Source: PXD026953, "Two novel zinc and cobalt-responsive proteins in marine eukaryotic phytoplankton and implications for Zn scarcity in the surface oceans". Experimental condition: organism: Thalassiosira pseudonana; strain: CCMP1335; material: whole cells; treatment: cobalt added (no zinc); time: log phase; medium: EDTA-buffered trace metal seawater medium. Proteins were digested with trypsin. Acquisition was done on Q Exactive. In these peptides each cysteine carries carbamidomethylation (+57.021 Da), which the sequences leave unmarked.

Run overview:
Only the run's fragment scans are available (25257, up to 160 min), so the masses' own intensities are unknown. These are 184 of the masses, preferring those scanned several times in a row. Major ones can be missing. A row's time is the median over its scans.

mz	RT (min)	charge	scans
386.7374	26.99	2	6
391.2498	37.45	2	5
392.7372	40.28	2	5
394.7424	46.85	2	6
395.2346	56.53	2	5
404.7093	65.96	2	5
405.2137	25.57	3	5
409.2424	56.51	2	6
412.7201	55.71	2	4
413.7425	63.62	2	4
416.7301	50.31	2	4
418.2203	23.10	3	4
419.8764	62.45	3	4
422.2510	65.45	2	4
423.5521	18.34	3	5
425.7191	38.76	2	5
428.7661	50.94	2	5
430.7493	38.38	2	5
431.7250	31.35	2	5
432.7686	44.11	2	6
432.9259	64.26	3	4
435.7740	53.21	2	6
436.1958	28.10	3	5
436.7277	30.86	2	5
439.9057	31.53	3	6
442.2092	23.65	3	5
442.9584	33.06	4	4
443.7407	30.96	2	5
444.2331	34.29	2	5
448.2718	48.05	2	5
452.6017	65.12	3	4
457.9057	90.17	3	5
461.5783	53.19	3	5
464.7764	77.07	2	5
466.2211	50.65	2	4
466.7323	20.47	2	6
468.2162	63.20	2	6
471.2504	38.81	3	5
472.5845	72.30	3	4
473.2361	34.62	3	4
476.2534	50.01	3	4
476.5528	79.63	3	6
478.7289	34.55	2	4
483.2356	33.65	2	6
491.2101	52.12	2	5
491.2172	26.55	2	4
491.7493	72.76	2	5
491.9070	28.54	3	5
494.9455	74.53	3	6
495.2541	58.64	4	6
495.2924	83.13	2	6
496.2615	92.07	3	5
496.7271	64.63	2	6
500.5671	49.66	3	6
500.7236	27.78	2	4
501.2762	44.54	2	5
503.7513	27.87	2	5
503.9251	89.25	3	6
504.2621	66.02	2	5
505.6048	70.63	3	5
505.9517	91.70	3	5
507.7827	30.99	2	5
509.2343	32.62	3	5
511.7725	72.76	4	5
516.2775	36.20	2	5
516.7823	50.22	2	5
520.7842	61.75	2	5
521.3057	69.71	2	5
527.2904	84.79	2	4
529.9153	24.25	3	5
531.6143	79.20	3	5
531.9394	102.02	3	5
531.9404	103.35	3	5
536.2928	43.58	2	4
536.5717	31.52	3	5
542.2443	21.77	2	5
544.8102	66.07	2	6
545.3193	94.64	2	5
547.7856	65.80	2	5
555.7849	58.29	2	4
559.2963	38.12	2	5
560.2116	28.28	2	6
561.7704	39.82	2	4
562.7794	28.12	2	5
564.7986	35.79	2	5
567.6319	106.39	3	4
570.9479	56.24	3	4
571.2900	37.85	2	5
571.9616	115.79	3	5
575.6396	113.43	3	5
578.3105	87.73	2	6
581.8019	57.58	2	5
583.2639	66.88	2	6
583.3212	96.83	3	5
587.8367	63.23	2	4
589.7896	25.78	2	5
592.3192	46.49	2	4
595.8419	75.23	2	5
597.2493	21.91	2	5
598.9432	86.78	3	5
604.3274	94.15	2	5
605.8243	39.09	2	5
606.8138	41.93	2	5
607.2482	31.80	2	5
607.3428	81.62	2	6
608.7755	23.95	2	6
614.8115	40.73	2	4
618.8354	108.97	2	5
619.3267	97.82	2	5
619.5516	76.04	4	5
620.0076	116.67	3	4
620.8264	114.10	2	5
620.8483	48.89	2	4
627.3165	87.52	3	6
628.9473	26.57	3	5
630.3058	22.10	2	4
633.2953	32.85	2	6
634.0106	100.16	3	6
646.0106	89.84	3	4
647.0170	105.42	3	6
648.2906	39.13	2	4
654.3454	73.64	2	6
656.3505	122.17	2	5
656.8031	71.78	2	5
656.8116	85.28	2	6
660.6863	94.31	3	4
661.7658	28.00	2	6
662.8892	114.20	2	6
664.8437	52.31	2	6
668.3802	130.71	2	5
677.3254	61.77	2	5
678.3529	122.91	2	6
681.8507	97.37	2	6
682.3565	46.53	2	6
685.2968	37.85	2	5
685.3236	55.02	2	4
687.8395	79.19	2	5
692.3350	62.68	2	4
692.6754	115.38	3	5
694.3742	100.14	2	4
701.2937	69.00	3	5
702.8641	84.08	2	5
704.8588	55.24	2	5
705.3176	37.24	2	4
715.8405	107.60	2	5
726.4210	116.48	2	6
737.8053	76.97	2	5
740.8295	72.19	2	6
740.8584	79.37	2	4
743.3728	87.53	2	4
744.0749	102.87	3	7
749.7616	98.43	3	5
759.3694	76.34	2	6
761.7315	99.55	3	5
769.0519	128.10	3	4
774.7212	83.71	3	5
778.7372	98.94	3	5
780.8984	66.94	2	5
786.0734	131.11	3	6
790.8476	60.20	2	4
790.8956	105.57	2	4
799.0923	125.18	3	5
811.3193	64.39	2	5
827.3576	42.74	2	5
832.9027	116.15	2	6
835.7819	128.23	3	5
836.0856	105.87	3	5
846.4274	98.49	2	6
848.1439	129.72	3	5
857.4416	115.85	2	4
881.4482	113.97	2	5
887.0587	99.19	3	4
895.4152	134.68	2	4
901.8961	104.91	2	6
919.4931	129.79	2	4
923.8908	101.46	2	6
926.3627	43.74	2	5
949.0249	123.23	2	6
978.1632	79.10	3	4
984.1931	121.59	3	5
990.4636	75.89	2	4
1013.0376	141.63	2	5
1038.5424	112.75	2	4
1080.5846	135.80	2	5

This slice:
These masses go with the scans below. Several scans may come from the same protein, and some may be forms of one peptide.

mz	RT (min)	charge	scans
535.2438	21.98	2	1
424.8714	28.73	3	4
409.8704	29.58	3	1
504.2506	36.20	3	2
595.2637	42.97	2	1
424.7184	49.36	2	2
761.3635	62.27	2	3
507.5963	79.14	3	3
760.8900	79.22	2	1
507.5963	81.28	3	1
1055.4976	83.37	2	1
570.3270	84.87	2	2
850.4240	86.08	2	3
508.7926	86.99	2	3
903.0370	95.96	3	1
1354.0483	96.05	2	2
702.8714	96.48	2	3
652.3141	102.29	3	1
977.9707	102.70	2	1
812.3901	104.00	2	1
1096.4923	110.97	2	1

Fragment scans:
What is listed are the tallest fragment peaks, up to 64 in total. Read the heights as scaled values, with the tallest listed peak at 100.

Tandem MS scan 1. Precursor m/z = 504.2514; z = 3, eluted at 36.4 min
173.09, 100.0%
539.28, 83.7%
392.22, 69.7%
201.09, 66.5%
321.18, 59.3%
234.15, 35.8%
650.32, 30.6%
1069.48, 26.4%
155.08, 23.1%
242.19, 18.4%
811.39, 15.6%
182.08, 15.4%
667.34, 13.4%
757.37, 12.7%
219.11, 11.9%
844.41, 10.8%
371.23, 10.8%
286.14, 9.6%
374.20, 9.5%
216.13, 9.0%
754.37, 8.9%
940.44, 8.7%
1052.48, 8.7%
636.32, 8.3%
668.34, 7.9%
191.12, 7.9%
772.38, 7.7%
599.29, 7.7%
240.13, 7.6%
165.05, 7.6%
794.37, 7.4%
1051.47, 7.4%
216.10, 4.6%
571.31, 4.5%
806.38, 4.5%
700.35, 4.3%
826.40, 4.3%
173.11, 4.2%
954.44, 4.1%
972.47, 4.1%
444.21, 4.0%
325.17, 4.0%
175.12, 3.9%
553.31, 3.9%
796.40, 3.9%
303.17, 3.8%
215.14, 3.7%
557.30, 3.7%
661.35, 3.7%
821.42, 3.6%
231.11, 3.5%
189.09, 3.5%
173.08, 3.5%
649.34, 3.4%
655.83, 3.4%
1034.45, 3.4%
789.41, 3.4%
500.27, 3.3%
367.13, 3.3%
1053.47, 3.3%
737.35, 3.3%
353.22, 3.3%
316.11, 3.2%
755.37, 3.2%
Likeliest peptide: AELKEEGSQFASSK
Estimated confidence: 0.99
Not ruled out: none in contention
Peak assignments: 173.09 a2, 191.12 int FA-CO, 201.09 b2, 216.10 int SQ, 216.13 y2-H2O, 219.11 int FA, 234.15 y2, 242.19 int LK, 303.17 y3-H2O, 316.11 int EEG, 321.18 y3, 325.17 y6-H2O(2+), 353.22 int ELK-H2O, 371.23 int ELK, 374.20 y4-H2O, 392.22 y4, 444.21 int KEEG, 500.27 int ELKE, 539.28 y5, 571.31 b5, 599.29 y11(2+), 649.34 y6-H2O, 650.32 y6-NH3, 655.83 y12(2+), 667.34 y6, 700.35 b6, 737.35 y7-NH3, 754.37 y7, 757.37 b7, 794.37 y8-NH3, 811.39 y8, 826.40 b8-H2O, 844.41 b8, 940.44 y9, 972.47 b9, 1051.47 y10-H2O, 1069.48 y10

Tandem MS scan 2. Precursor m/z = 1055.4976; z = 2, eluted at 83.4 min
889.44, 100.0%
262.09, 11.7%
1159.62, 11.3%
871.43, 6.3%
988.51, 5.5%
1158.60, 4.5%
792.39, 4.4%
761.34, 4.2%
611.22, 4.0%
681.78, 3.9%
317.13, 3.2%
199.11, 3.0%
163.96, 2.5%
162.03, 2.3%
Likeliest peptide: NM[Oxidation]EGYNNLGLVPPEGAGSFK
Estimated confidence: 0.90
Not ruled out: none in contention
Peak assignments: 262.09 b2, 611.22 b5, 792.39 y8, 871.43 y9-H2O, 889.44 y9, 988.51 y10, 1158.60 y12

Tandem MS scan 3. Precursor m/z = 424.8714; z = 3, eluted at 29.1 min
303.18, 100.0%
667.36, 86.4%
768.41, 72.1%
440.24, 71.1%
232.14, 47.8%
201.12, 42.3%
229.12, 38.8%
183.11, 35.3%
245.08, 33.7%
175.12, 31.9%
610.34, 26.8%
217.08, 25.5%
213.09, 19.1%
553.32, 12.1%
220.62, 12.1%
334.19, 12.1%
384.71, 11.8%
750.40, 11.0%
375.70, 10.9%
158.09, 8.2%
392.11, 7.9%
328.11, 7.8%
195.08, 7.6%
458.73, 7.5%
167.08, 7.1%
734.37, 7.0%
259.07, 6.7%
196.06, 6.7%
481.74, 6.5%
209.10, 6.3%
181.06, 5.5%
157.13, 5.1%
Likeliest peptide: LDEM[Oxidation]TGGLHAGR
Estimated confidence: 0.99
Not ruled out: none in contention
Peak assignments: 158.09 y1-NH3, 175.12 y1, 201.12 a2, 209.10 int HA, 217.08 int DE-CO, 220.62 y4(2+), 229.12 b2, 232.14 y2, 245.08 int DE, 303.18 y3, 334.19 y7(2+), 375.70 y8-H2O(2+), 384.71 y8(2+), 392.11 int DEM[Oxidation], 440.24 y4, 553.32 y5, 610.34 y6, 667.36 y7, 750.40 y8-H2O, 768.41 y8

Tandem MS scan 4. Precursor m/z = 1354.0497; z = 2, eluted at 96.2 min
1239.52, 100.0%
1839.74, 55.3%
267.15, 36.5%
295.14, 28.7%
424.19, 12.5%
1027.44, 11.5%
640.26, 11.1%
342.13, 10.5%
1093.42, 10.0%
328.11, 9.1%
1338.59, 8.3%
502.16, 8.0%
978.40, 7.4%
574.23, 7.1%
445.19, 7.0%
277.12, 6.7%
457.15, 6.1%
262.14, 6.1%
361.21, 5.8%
Likeliest peptide: FFETDLDPEDCVPDDEYCVVDK
Estimated confidence: 0.90
Not ruled out: none in contention
Peak assignments: 262.14 y2, 267.15 a2, 277.12 int FE, 295.14 b2, 328.11 int PDD, 342.13 int DPE, 361.21 y3, 424.19 b3, 445.19 int TDLD, 457.15 int DPED, 502.16 int PEDC, 640.26 b5, 1027.44 y8, 1239.52 y10, 1338.59 y11, 1839.74 y15

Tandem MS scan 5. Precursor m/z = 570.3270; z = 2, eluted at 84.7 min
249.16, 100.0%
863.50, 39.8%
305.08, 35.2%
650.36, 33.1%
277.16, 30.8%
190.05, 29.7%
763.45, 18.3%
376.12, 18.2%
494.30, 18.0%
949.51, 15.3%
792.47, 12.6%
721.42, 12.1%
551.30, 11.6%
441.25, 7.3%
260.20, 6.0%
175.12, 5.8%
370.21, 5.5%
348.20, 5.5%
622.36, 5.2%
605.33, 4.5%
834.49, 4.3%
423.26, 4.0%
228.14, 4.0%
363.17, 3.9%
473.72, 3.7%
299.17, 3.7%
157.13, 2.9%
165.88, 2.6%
Likeliest peptide: YLAAVQAYLK
Estimated confidence: 0.99
Not ruled out: none in contention
Peak assignments: 228.14 int VQ, 249.16 a2, 260.20 y2, 277.16 b2, 299.17 int AVQ, 348.20 b3, 363.17 int QAY, 370.21 int AAVQ, 423.26 y3, 494.30 y4, 605.33 y5-NH3, 622.36 y5, 721.42 y6, 792.47 y7, 863.50 y8

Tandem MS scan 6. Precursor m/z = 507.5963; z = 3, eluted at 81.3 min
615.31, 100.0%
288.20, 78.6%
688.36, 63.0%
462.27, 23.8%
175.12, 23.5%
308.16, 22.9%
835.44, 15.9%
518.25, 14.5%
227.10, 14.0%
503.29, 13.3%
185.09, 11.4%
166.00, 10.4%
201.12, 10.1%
Likeliest peptide: KGYIPEFAPDDLR
Estimated confidence: 0.99
Not ruled out: none in contention
Peak assignments: 175.12 y1, 227.10 int PE, 288.20 y2, 308.16 y5(2+), 462.27 b4, 518.25 y4, 615.31 y5, 688.36 b6, 835.44 b7

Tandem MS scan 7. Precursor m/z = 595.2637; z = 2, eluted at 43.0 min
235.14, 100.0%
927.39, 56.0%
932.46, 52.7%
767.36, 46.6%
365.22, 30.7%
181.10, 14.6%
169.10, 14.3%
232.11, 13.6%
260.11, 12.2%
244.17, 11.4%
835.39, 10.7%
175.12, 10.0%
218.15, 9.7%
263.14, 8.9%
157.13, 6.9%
Likeliest peptide: VYCGDTEFAK
Estimated confidence: 0.90
Not ruled out: none in contention
Peak assignments: 218.15 y2, 235.14 a2, 263.14 b2, 365.22 y3, 767.36 y7, 927.39 y8

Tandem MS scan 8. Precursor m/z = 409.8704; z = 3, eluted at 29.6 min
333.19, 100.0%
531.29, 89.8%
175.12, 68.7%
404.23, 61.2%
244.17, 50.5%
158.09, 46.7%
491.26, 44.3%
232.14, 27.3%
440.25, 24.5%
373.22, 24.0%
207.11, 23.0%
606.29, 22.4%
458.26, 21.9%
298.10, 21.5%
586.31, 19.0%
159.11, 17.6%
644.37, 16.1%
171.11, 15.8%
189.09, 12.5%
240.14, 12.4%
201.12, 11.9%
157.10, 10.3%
Likeliest peptide: KELSYDSATGR with an M+1 precursor
Estimated confidence: 0.90
Not ruled out: none in contention
Peak assignments: 158.09 y1-NH3, 175.12 y1, 201.12 int LS, 232.14 y2, 240.14 b2-H2O, 333.19 y3, 404.23 y4, 440.25 b4-H2O, 458.26 b4, 491.26 y5, 606.29 y6

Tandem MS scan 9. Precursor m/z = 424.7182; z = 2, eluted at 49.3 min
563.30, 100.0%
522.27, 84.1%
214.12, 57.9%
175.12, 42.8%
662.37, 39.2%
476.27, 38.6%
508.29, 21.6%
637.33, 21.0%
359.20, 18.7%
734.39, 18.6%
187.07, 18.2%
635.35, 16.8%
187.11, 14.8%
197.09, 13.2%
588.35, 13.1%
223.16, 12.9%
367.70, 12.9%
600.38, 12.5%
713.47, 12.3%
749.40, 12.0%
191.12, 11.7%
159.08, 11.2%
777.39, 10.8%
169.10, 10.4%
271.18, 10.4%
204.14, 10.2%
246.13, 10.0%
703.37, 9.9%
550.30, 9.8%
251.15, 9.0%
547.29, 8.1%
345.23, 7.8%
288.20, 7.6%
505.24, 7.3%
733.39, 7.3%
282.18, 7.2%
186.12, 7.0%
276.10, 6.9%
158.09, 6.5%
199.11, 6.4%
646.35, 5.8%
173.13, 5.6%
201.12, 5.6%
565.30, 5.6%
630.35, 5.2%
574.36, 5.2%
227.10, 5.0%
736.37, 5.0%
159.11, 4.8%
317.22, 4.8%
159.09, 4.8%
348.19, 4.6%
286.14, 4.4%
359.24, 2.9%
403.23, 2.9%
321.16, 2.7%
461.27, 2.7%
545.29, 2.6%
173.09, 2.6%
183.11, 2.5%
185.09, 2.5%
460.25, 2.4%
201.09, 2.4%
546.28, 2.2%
Likeliest peptide: ADVSGMLR
Estimated confidence: 0.99
Not ruled out: none in contention
Peak assignments: 158.09 y1-NH3, 159.08 a2, 175.12 y1, 187.07 b2, 271.18 y2-NH3, 276.10 int SGM, 286.14 b3, 288.20 y2, 476.27 y4, 545.29 y5-H2O, 546.28 y5-NH3, 563.30 y5, 662.37 y6, 777.39 y7

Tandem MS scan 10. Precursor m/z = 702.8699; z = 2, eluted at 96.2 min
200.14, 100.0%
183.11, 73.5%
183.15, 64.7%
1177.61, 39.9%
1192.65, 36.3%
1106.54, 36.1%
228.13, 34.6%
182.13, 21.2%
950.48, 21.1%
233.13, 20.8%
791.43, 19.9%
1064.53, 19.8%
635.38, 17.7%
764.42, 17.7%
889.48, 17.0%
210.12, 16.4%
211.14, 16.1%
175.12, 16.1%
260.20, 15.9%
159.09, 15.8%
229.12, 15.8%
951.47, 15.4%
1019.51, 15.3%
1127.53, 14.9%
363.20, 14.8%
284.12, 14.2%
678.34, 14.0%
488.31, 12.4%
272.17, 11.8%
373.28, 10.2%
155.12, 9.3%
Likeliest peptide: QVLNDAEFDLLK
Estimated confidence: 0.99
Not ruled out: none in contention
Peak assignments: 200.14 a2, 210.12 b2-H2O, 228.13 b2, 229.12 int DL, 260.20 y2, 373.28 y3, 488.31 y4, 635.38 y5, 764.42 y6, 950.48 y8, 1064.53 y9, 1127.53 b10-H2O, 1177.61 y10

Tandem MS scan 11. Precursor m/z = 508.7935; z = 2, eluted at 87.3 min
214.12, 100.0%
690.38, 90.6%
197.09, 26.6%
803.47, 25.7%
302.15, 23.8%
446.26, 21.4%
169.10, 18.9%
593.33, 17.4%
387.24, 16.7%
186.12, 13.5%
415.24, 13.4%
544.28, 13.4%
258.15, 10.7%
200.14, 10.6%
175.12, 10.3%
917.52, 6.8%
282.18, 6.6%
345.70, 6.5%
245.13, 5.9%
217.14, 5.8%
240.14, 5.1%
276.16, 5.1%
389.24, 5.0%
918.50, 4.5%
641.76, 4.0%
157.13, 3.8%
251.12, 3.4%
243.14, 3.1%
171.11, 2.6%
Likeliest peptide: VNLPFGLEK
Estimated confidence: 0.99
Not ruled out: none in contention
Peak assignments: 171.11 int GL, 186.12 a2, 197.09 b2-NH3, 214.12 b2, 217.14 int PF-CO, 243.14 int LE, 245.13 int PF, 258.15 y2-H2O, 276.16 y2, 302.15 int PFG, 345.70 y6(2+), 389.24 y3, 415.24 int LPFG, 446.26 y4, 544.28 int PFGLE, 593.33 y5, 690.38 y6, 803.47 y7, 917.52 y8

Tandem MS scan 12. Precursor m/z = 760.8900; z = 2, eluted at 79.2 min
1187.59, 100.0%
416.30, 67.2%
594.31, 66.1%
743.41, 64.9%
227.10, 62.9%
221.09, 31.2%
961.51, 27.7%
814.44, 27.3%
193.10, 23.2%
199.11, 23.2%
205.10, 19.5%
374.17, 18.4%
Likeliest peptide: GYIPEFAPDDLRK
Estimated confidence: 0.99
Not ruled out: none in contention
Peak assignments: 193.10 a2, 199.11 int PE-CO, 221.09 b2, 227.10 int PE, 374.17 int PEF, 416.30 y3, 594.31 y10(2+), 743.41 y6, 814.44 y7, 961.51 y8, 1187.59 y10

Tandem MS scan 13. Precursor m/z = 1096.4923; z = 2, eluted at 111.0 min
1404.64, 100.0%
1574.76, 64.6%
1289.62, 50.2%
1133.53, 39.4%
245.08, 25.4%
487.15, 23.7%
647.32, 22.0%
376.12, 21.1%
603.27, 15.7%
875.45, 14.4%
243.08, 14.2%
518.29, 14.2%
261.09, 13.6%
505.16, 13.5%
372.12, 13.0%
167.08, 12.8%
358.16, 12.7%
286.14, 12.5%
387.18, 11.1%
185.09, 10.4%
Likeliest peptide: EMEDLGIDGVEELDELEEK
Estimated confidence: 0.99
Not ruled out: none in contention
Peak assignments: 243.08 b2-H2O, 245.08 int ED, 261.09 b2, 286.14 int DLG, 358.16 int EDL, 372.12 b3-H2O, 376.12 int MED, 387.18 y3-H2O, 487.15 b4-H2O, 505.16 b4, 518.29 y4, 647.32 y5, 875.45 y7, 1133.53 y9, 1289.62 y11, 1404.64 y12, 1574.76 y14

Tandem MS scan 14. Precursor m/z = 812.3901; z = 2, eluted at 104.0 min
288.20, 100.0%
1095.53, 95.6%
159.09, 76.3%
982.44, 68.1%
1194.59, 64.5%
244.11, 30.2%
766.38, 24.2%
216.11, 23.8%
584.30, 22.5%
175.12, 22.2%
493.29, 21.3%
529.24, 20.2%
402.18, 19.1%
Likeliest peptide: GEGWVISESFEDIR
Estimated confidence: 0.90
Not ruled out: none in contention
Peak assignments: 159.09 imm. W, 175.12 y1, 216.11 int GW-CO, 244.11 int GW, 288.20 y2, 529.24 b5, 766.38 y6, 982.44 y8, 1095.53 y9, 1194.59 y10

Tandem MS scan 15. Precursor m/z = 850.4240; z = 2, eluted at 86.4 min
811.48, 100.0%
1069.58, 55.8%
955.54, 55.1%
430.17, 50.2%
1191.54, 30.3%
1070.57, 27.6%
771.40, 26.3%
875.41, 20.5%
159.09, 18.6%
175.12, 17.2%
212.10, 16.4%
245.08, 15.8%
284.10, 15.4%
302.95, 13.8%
Likeliest peptide: EDLSWNGSPVVNLNR
Estimated confidence: 0.90
Not ruled out: none in contention
Peak assignments: 159.09 imm. W, 175.12 y1, 245.08 b2, 811.48 y7, 955.54 y9, 1069.58 y10

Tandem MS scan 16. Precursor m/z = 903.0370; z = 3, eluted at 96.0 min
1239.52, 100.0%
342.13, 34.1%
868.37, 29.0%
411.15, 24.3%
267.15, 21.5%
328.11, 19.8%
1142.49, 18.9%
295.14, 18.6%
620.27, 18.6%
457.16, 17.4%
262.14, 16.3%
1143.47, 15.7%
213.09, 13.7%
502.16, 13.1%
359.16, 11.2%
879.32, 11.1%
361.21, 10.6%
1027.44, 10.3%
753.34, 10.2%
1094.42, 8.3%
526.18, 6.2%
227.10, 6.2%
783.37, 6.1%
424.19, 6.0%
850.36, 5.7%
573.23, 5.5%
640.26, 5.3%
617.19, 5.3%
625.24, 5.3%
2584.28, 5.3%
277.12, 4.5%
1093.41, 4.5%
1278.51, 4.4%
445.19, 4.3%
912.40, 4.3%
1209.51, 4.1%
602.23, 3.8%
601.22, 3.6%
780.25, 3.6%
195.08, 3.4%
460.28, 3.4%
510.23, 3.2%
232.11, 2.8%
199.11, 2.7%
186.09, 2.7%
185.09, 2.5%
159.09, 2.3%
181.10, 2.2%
The same neutral mass as scan 4, at another charge and at about the same time. Shared peaks include that scan's b2, b3, b5, y2, y3, y8 and y10.
Likeliest peptide: FFETDLDPEDCVPDDEYCVVDK
Estimated confidence: 0.99
Not ruled out: none in contention
Peak assignments: 185.09 int DP-CO, 199.11 int PE-CO, 213.09 int DP, 227.10 int PE, 262.14 y2, 267.15 a2, 277.12 int FE, 295.14 b2, 328.11 int PDD, 342.13 int DPE, 361.21 y3, 424.19 b3, 445.19 int TDLD, 457.16 int DPED, 460.28 y4, 502.16 int PEDC, 620.27 y10(2+), 640.26 b5, 753.34 b6, 780.25 int PDDEYC, 783.37 y6, 850.36 b7-H2O, 868.37 b7, 912.40 y7, 1027.44 y8, 1142.49 y9, 1209.51 b10, 1239.52 y10

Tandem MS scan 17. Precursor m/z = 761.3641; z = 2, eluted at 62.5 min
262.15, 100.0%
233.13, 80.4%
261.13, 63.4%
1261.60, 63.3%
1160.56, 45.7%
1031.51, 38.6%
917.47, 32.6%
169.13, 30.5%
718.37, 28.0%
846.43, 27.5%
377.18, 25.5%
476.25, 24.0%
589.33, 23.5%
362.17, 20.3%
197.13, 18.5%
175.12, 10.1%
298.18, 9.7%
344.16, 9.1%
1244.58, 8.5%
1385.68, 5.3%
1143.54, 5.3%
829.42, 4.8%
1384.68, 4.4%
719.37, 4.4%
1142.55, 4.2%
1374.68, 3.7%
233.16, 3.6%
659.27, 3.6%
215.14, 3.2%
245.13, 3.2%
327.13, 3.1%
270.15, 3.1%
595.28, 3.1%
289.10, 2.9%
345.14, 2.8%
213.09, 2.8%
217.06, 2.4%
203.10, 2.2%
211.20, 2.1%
Likeliest peptide: M[Oxidation]LTENAQELVDSR
Estimated confidence: 0.99
Not ruled out: none in contention
Peak assignments: 175.12 y1, 197.13 b2-CH4SO, 215.14 int LT, 233.13 a2, 245.13 y2-NH3, 261.13 b2, 262.15 y2, 298.18 b3-CH4SO, 327.13 int TEN-H2O, 344.16 b3-H2O, 345.14 int TEN, 362.17 b3, 377.18 y3, 476.25 y4, 589.33 y5, 659.27 b6-NH3, 718.37 y6, 846.43 y7, 917.47 y8, 1031.51 y9, 1142.55 y10-H2O, 1143.54 y10-NH3, 1160.56 y10, 1244.58 y11-NH3, 1261.60 y11, 1374.68 y12

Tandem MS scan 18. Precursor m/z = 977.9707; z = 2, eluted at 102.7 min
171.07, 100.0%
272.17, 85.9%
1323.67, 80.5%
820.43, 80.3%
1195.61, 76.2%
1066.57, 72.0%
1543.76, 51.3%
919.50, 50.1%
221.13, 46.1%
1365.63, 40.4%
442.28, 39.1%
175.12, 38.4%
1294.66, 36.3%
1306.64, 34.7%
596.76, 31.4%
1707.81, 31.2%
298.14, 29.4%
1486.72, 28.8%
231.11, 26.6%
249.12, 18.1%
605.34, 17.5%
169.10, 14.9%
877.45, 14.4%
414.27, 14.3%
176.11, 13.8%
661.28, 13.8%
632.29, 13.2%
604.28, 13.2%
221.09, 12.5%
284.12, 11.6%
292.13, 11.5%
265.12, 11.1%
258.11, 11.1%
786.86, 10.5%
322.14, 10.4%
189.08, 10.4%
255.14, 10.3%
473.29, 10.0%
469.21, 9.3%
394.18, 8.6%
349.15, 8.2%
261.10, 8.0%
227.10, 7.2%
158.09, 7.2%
Likeliest peptide: FTYGYQEFVNTYGIPR
Estimated confidence: 0.99
Not ruled out: none in contention
Peak assignments: 158.09 y1-NH3, 175.12 y1, 221.09 int YG, 221.13 a2, 231.11 b2-H2O, 249.12 b2, 255.14 y2-NH3, 258.11 int QE, 265.12 int TY, 272.17 y2, 292.13 int YQ, 322.14 int TYG, 394.18 b3-H2O, 442.28 y4, 469.21 b4, 605.34 y5, 820.43 y7, 919.50 y8, 1066.57 y9, 1195.61 y10, 1306.64 y11-NH3, 1323.67 y11, 1486.72 y12, 1543.76 y13

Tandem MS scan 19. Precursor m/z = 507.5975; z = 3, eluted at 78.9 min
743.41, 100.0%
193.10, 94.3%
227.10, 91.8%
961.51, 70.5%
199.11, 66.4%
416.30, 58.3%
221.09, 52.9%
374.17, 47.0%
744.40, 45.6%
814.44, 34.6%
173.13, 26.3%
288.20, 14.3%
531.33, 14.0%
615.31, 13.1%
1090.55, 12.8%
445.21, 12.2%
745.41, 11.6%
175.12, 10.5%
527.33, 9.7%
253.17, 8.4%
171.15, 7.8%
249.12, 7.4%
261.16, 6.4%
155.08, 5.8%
The same neutral mass as scan 12, at another charge and at about the same time. Shared peaks include that scan's b2, y3, y6, y7 and y8.
Likeliest peptide: GYIPEFAPDDLRK
Estimated confidence: 0.99
Not ruled out: none in contention
Peak assignments: 193.10 a2, 199.11 int PE-CO, 221.09 b2, 227.10 int PE, 374.17 int PEF, 416.30 y3, 445.21 int PEFA, 531.33 y4, 743.41 y6, 814.44 y7, 961.51 y8, 1090.55 y9

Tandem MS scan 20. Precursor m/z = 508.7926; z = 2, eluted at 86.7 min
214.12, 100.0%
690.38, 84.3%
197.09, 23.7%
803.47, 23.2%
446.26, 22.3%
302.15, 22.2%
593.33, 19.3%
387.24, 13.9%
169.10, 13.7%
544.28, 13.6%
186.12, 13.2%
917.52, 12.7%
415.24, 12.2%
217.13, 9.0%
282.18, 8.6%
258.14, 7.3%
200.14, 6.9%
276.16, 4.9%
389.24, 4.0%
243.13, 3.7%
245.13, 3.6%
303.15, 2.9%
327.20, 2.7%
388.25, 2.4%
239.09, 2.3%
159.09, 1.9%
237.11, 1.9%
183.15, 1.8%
The same precursor as scan 11. The peaks in common include that scan's b2, y2, y3, y4, y5, y6, y7 and y8.
Likeliest peptide: VNLPFGLEK
Estimated confidence: 0.99
Not ruled out: none in contention
Peak assignments: 186.12 a2, 197.09 b2-NH3, 214.12 b2, 217.13 int PF-CO, 243.13 int LE, 245.13 int PF, 258.14 y2-H2O, 276.16 y2, 302.15 int PFG, 327.20 b3, 389.24 y3, 415.24 int LPFG, 446.26 y4, 544.28 int PFGLE, 593.33 y5, 690.38 y6, 803.47 y7, 917.52 y8

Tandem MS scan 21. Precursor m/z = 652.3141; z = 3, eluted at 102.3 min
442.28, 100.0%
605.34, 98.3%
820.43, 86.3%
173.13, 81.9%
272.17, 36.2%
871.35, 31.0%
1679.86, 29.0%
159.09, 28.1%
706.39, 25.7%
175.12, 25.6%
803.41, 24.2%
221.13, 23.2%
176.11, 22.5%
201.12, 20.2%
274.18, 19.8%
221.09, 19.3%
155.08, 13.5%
Same neutral mass as scan 18, in a different charge state and at about the same time. Recurring here: scan 18's y1, y2, y4, y5 and y7.
Likeliest peptide: FTYGYQEFVNTYGIPR
Estimated confidence: 0.90
Not ruled out: none in contention
Peak assignments: 175.12 y1, 221.09 int YG, 221.13 a2, 272.17 y2, 442.28 y4, 605.34 y5, 706.39 y6, 820.43 y7

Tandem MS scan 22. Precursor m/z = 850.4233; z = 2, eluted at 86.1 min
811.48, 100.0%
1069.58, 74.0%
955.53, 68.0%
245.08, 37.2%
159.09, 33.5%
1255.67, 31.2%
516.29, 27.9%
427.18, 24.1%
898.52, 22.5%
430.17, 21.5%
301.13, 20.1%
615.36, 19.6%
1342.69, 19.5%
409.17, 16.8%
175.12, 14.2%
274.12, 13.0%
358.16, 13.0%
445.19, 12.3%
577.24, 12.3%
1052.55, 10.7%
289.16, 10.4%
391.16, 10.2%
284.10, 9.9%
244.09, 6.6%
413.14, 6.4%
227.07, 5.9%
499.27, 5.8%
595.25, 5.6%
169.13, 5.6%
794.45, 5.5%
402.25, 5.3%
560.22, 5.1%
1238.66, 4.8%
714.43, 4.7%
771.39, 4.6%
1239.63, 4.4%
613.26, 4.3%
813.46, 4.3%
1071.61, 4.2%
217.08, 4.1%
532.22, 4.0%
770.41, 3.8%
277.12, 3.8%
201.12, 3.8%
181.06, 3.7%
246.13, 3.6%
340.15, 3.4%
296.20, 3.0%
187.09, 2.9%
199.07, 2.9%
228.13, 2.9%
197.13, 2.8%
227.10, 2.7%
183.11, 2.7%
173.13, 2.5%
Same precursor as scan 15 and at about the same time. The peaks in common include that scan's b2, y1, y7, y9 and y10.
Likeliest peptide: EDLSWNGSPVVNLNR
Estimated confidence: 0.99
Not ruled out: none in contention
Peak assignments: 159.09 imm. W, 169.13 int PV-CO, 173.13 int LS-CO, 175.12 y1, 183.11 int LS-H2O, 197.13 int PV, 201.12 int LS, 217.08 a2, 227.07 b2-H2O, 228.13 int NL, 245.08 b2, 246.13 int SW-CO, 274.12 int SW, 289.16 y2, 296.20 int PVV, 301.13 int WN, 340.15 b3-H2O, 358.16 b3, 402.25 y3, 427.18 b4-H2O, 445.19 b4, 499.27 y4-NH3, 516.29 y4, 613.26 b5-H2O, 615.36 y5, 714.43 y6, 794.45 y7-NH3, 811.48 y7, 898.52 y8, 955.53 y9, 1052.55 y10-NH3, 1069.58 y10, 1255.67 y11, 1342.69 y12

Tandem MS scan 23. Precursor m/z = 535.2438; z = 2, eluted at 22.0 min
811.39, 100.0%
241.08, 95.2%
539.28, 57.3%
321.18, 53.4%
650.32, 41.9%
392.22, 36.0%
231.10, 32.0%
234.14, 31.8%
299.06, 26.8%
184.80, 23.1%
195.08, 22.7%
Compared with scan 1, the neutral mass is about 441.26 Da lighter. Shared peaks include scan 1's y2, y3, y4, y5 and y8.
Likeliest peptide: EEGSQFASSK
Estimated confidence: 0.99
Not ruled out: none in contention
Peak assignments: 231.10 a2, 234.14 y2, 241.08 b2-H2O, 321.18 y3, 392.22 y4, 539.28 y5, 650.32 y6-NH3, 811.39 y8

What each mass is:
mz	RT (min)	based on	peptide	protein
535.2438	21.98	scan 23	EEGSQFASSK	Uncharacterized protein (B8BZQ3)
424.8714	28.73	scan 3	LDEM[Oxidation]TGGLHAGR	V-type proton ATPase subunit a (B8C2N9)
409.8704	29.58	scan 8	KELSYDSATGR with an M+1 precursor	Uncharacterized protein (B8BZQ3)
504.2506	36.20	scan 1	AELKEEGSQFASSK	Uncharacterized protein (B8BZQ3)
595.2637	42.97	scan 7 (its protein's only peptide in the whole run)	VYCGDTEFAK	Leishmanolysin-like peptidase (B5YNZ1) (rests on one peptide)
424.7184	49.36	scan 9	ADVSGMLR	V-type proton ATPase subunit a (B8C2N9)
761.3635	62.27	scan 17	M[Oxidation]LTENAQELVDSR	V-type proton ATPase subunit a (B8C2N9)
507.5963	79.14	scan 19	GYIPEFAPDDLRK	Uncharacterized protein (B8C827)
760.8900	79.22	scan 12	GYIPEFAPDDLRK	Uncharacterized protein (B8C827)
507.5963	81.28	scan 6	KGYIPEFAPDDLR	Uncharacterized protein (B8C827)
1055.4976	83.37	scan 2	NM[Oxidation]EGYNNLGLVPPEGAGSFK	Uncharacterized protein (B8C827)
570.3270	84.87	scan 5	YLAAVQAYLK	Uncharacterized protein (B8BZQ3)
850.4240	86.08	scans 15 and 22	EDLSWNGSPVVNLNR	Uncharacterized protein (B8BZQ3)
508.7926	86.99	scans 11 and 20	VNLPFGLEK	Uncharacterized protein (B8C827)
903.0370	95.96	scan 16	FFETDLDPEDCVPDDEYCVVDK	Uncharacterized protein (B8BZQ3)
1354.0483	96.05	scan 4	FFETDLDPEDCVPDDEYCVVDK	Uncharacterized protein (B8BZQ3)
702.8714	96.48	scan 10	QVLNDAEFDLLK	Uncharacterized protein (B8BZQ3)
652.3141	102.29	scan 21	FTYGYQEFVNTYGIPR	V-type proton ATPase subunit a (B8C2N9)
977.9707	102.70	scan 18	FTYGYQEFVNTYGIPR	V-type proton ATPase subunit a (B8C2N9)
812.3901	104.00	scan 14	GEGWVISESFEDIR	V-type proton ATPase subunit a (B8C2N9)
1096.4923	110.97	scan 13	EMEDLGIDGVEELDELEEK	Uncharacterized protein (B8C827)

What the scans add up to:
- Scans 1, 4, 5, 8, 10, 15, 16, 22 and 23: 7 peptides of Uncharacterized protein (THAPSDRAFT_268713, B8BZQ3, Thalassiosira pseudonana). These scans cover residues 59-91, 121-147, 152-161 and 176-189 of its 327 residues.
- Scans 2, 6, 11, 12, 13, 19 and 20: 5 peptides of Uncharacterized protein (THAPSDRAFT_23960, B8C827, Thalassiosira pseudonana). These scans cover residues 30-38 and 57-109 of its 168 residues.
- Scans 3, 9, 14, 17, 18 and 21: 5 peptides of V-type proton ATPase subunit a (THAPSDRAFT_40728, B8C2N9, Thalassiosira pseudonana). These scans cover residues 274-286, 329-350, 387-402 and 452-463 of its 813 residues.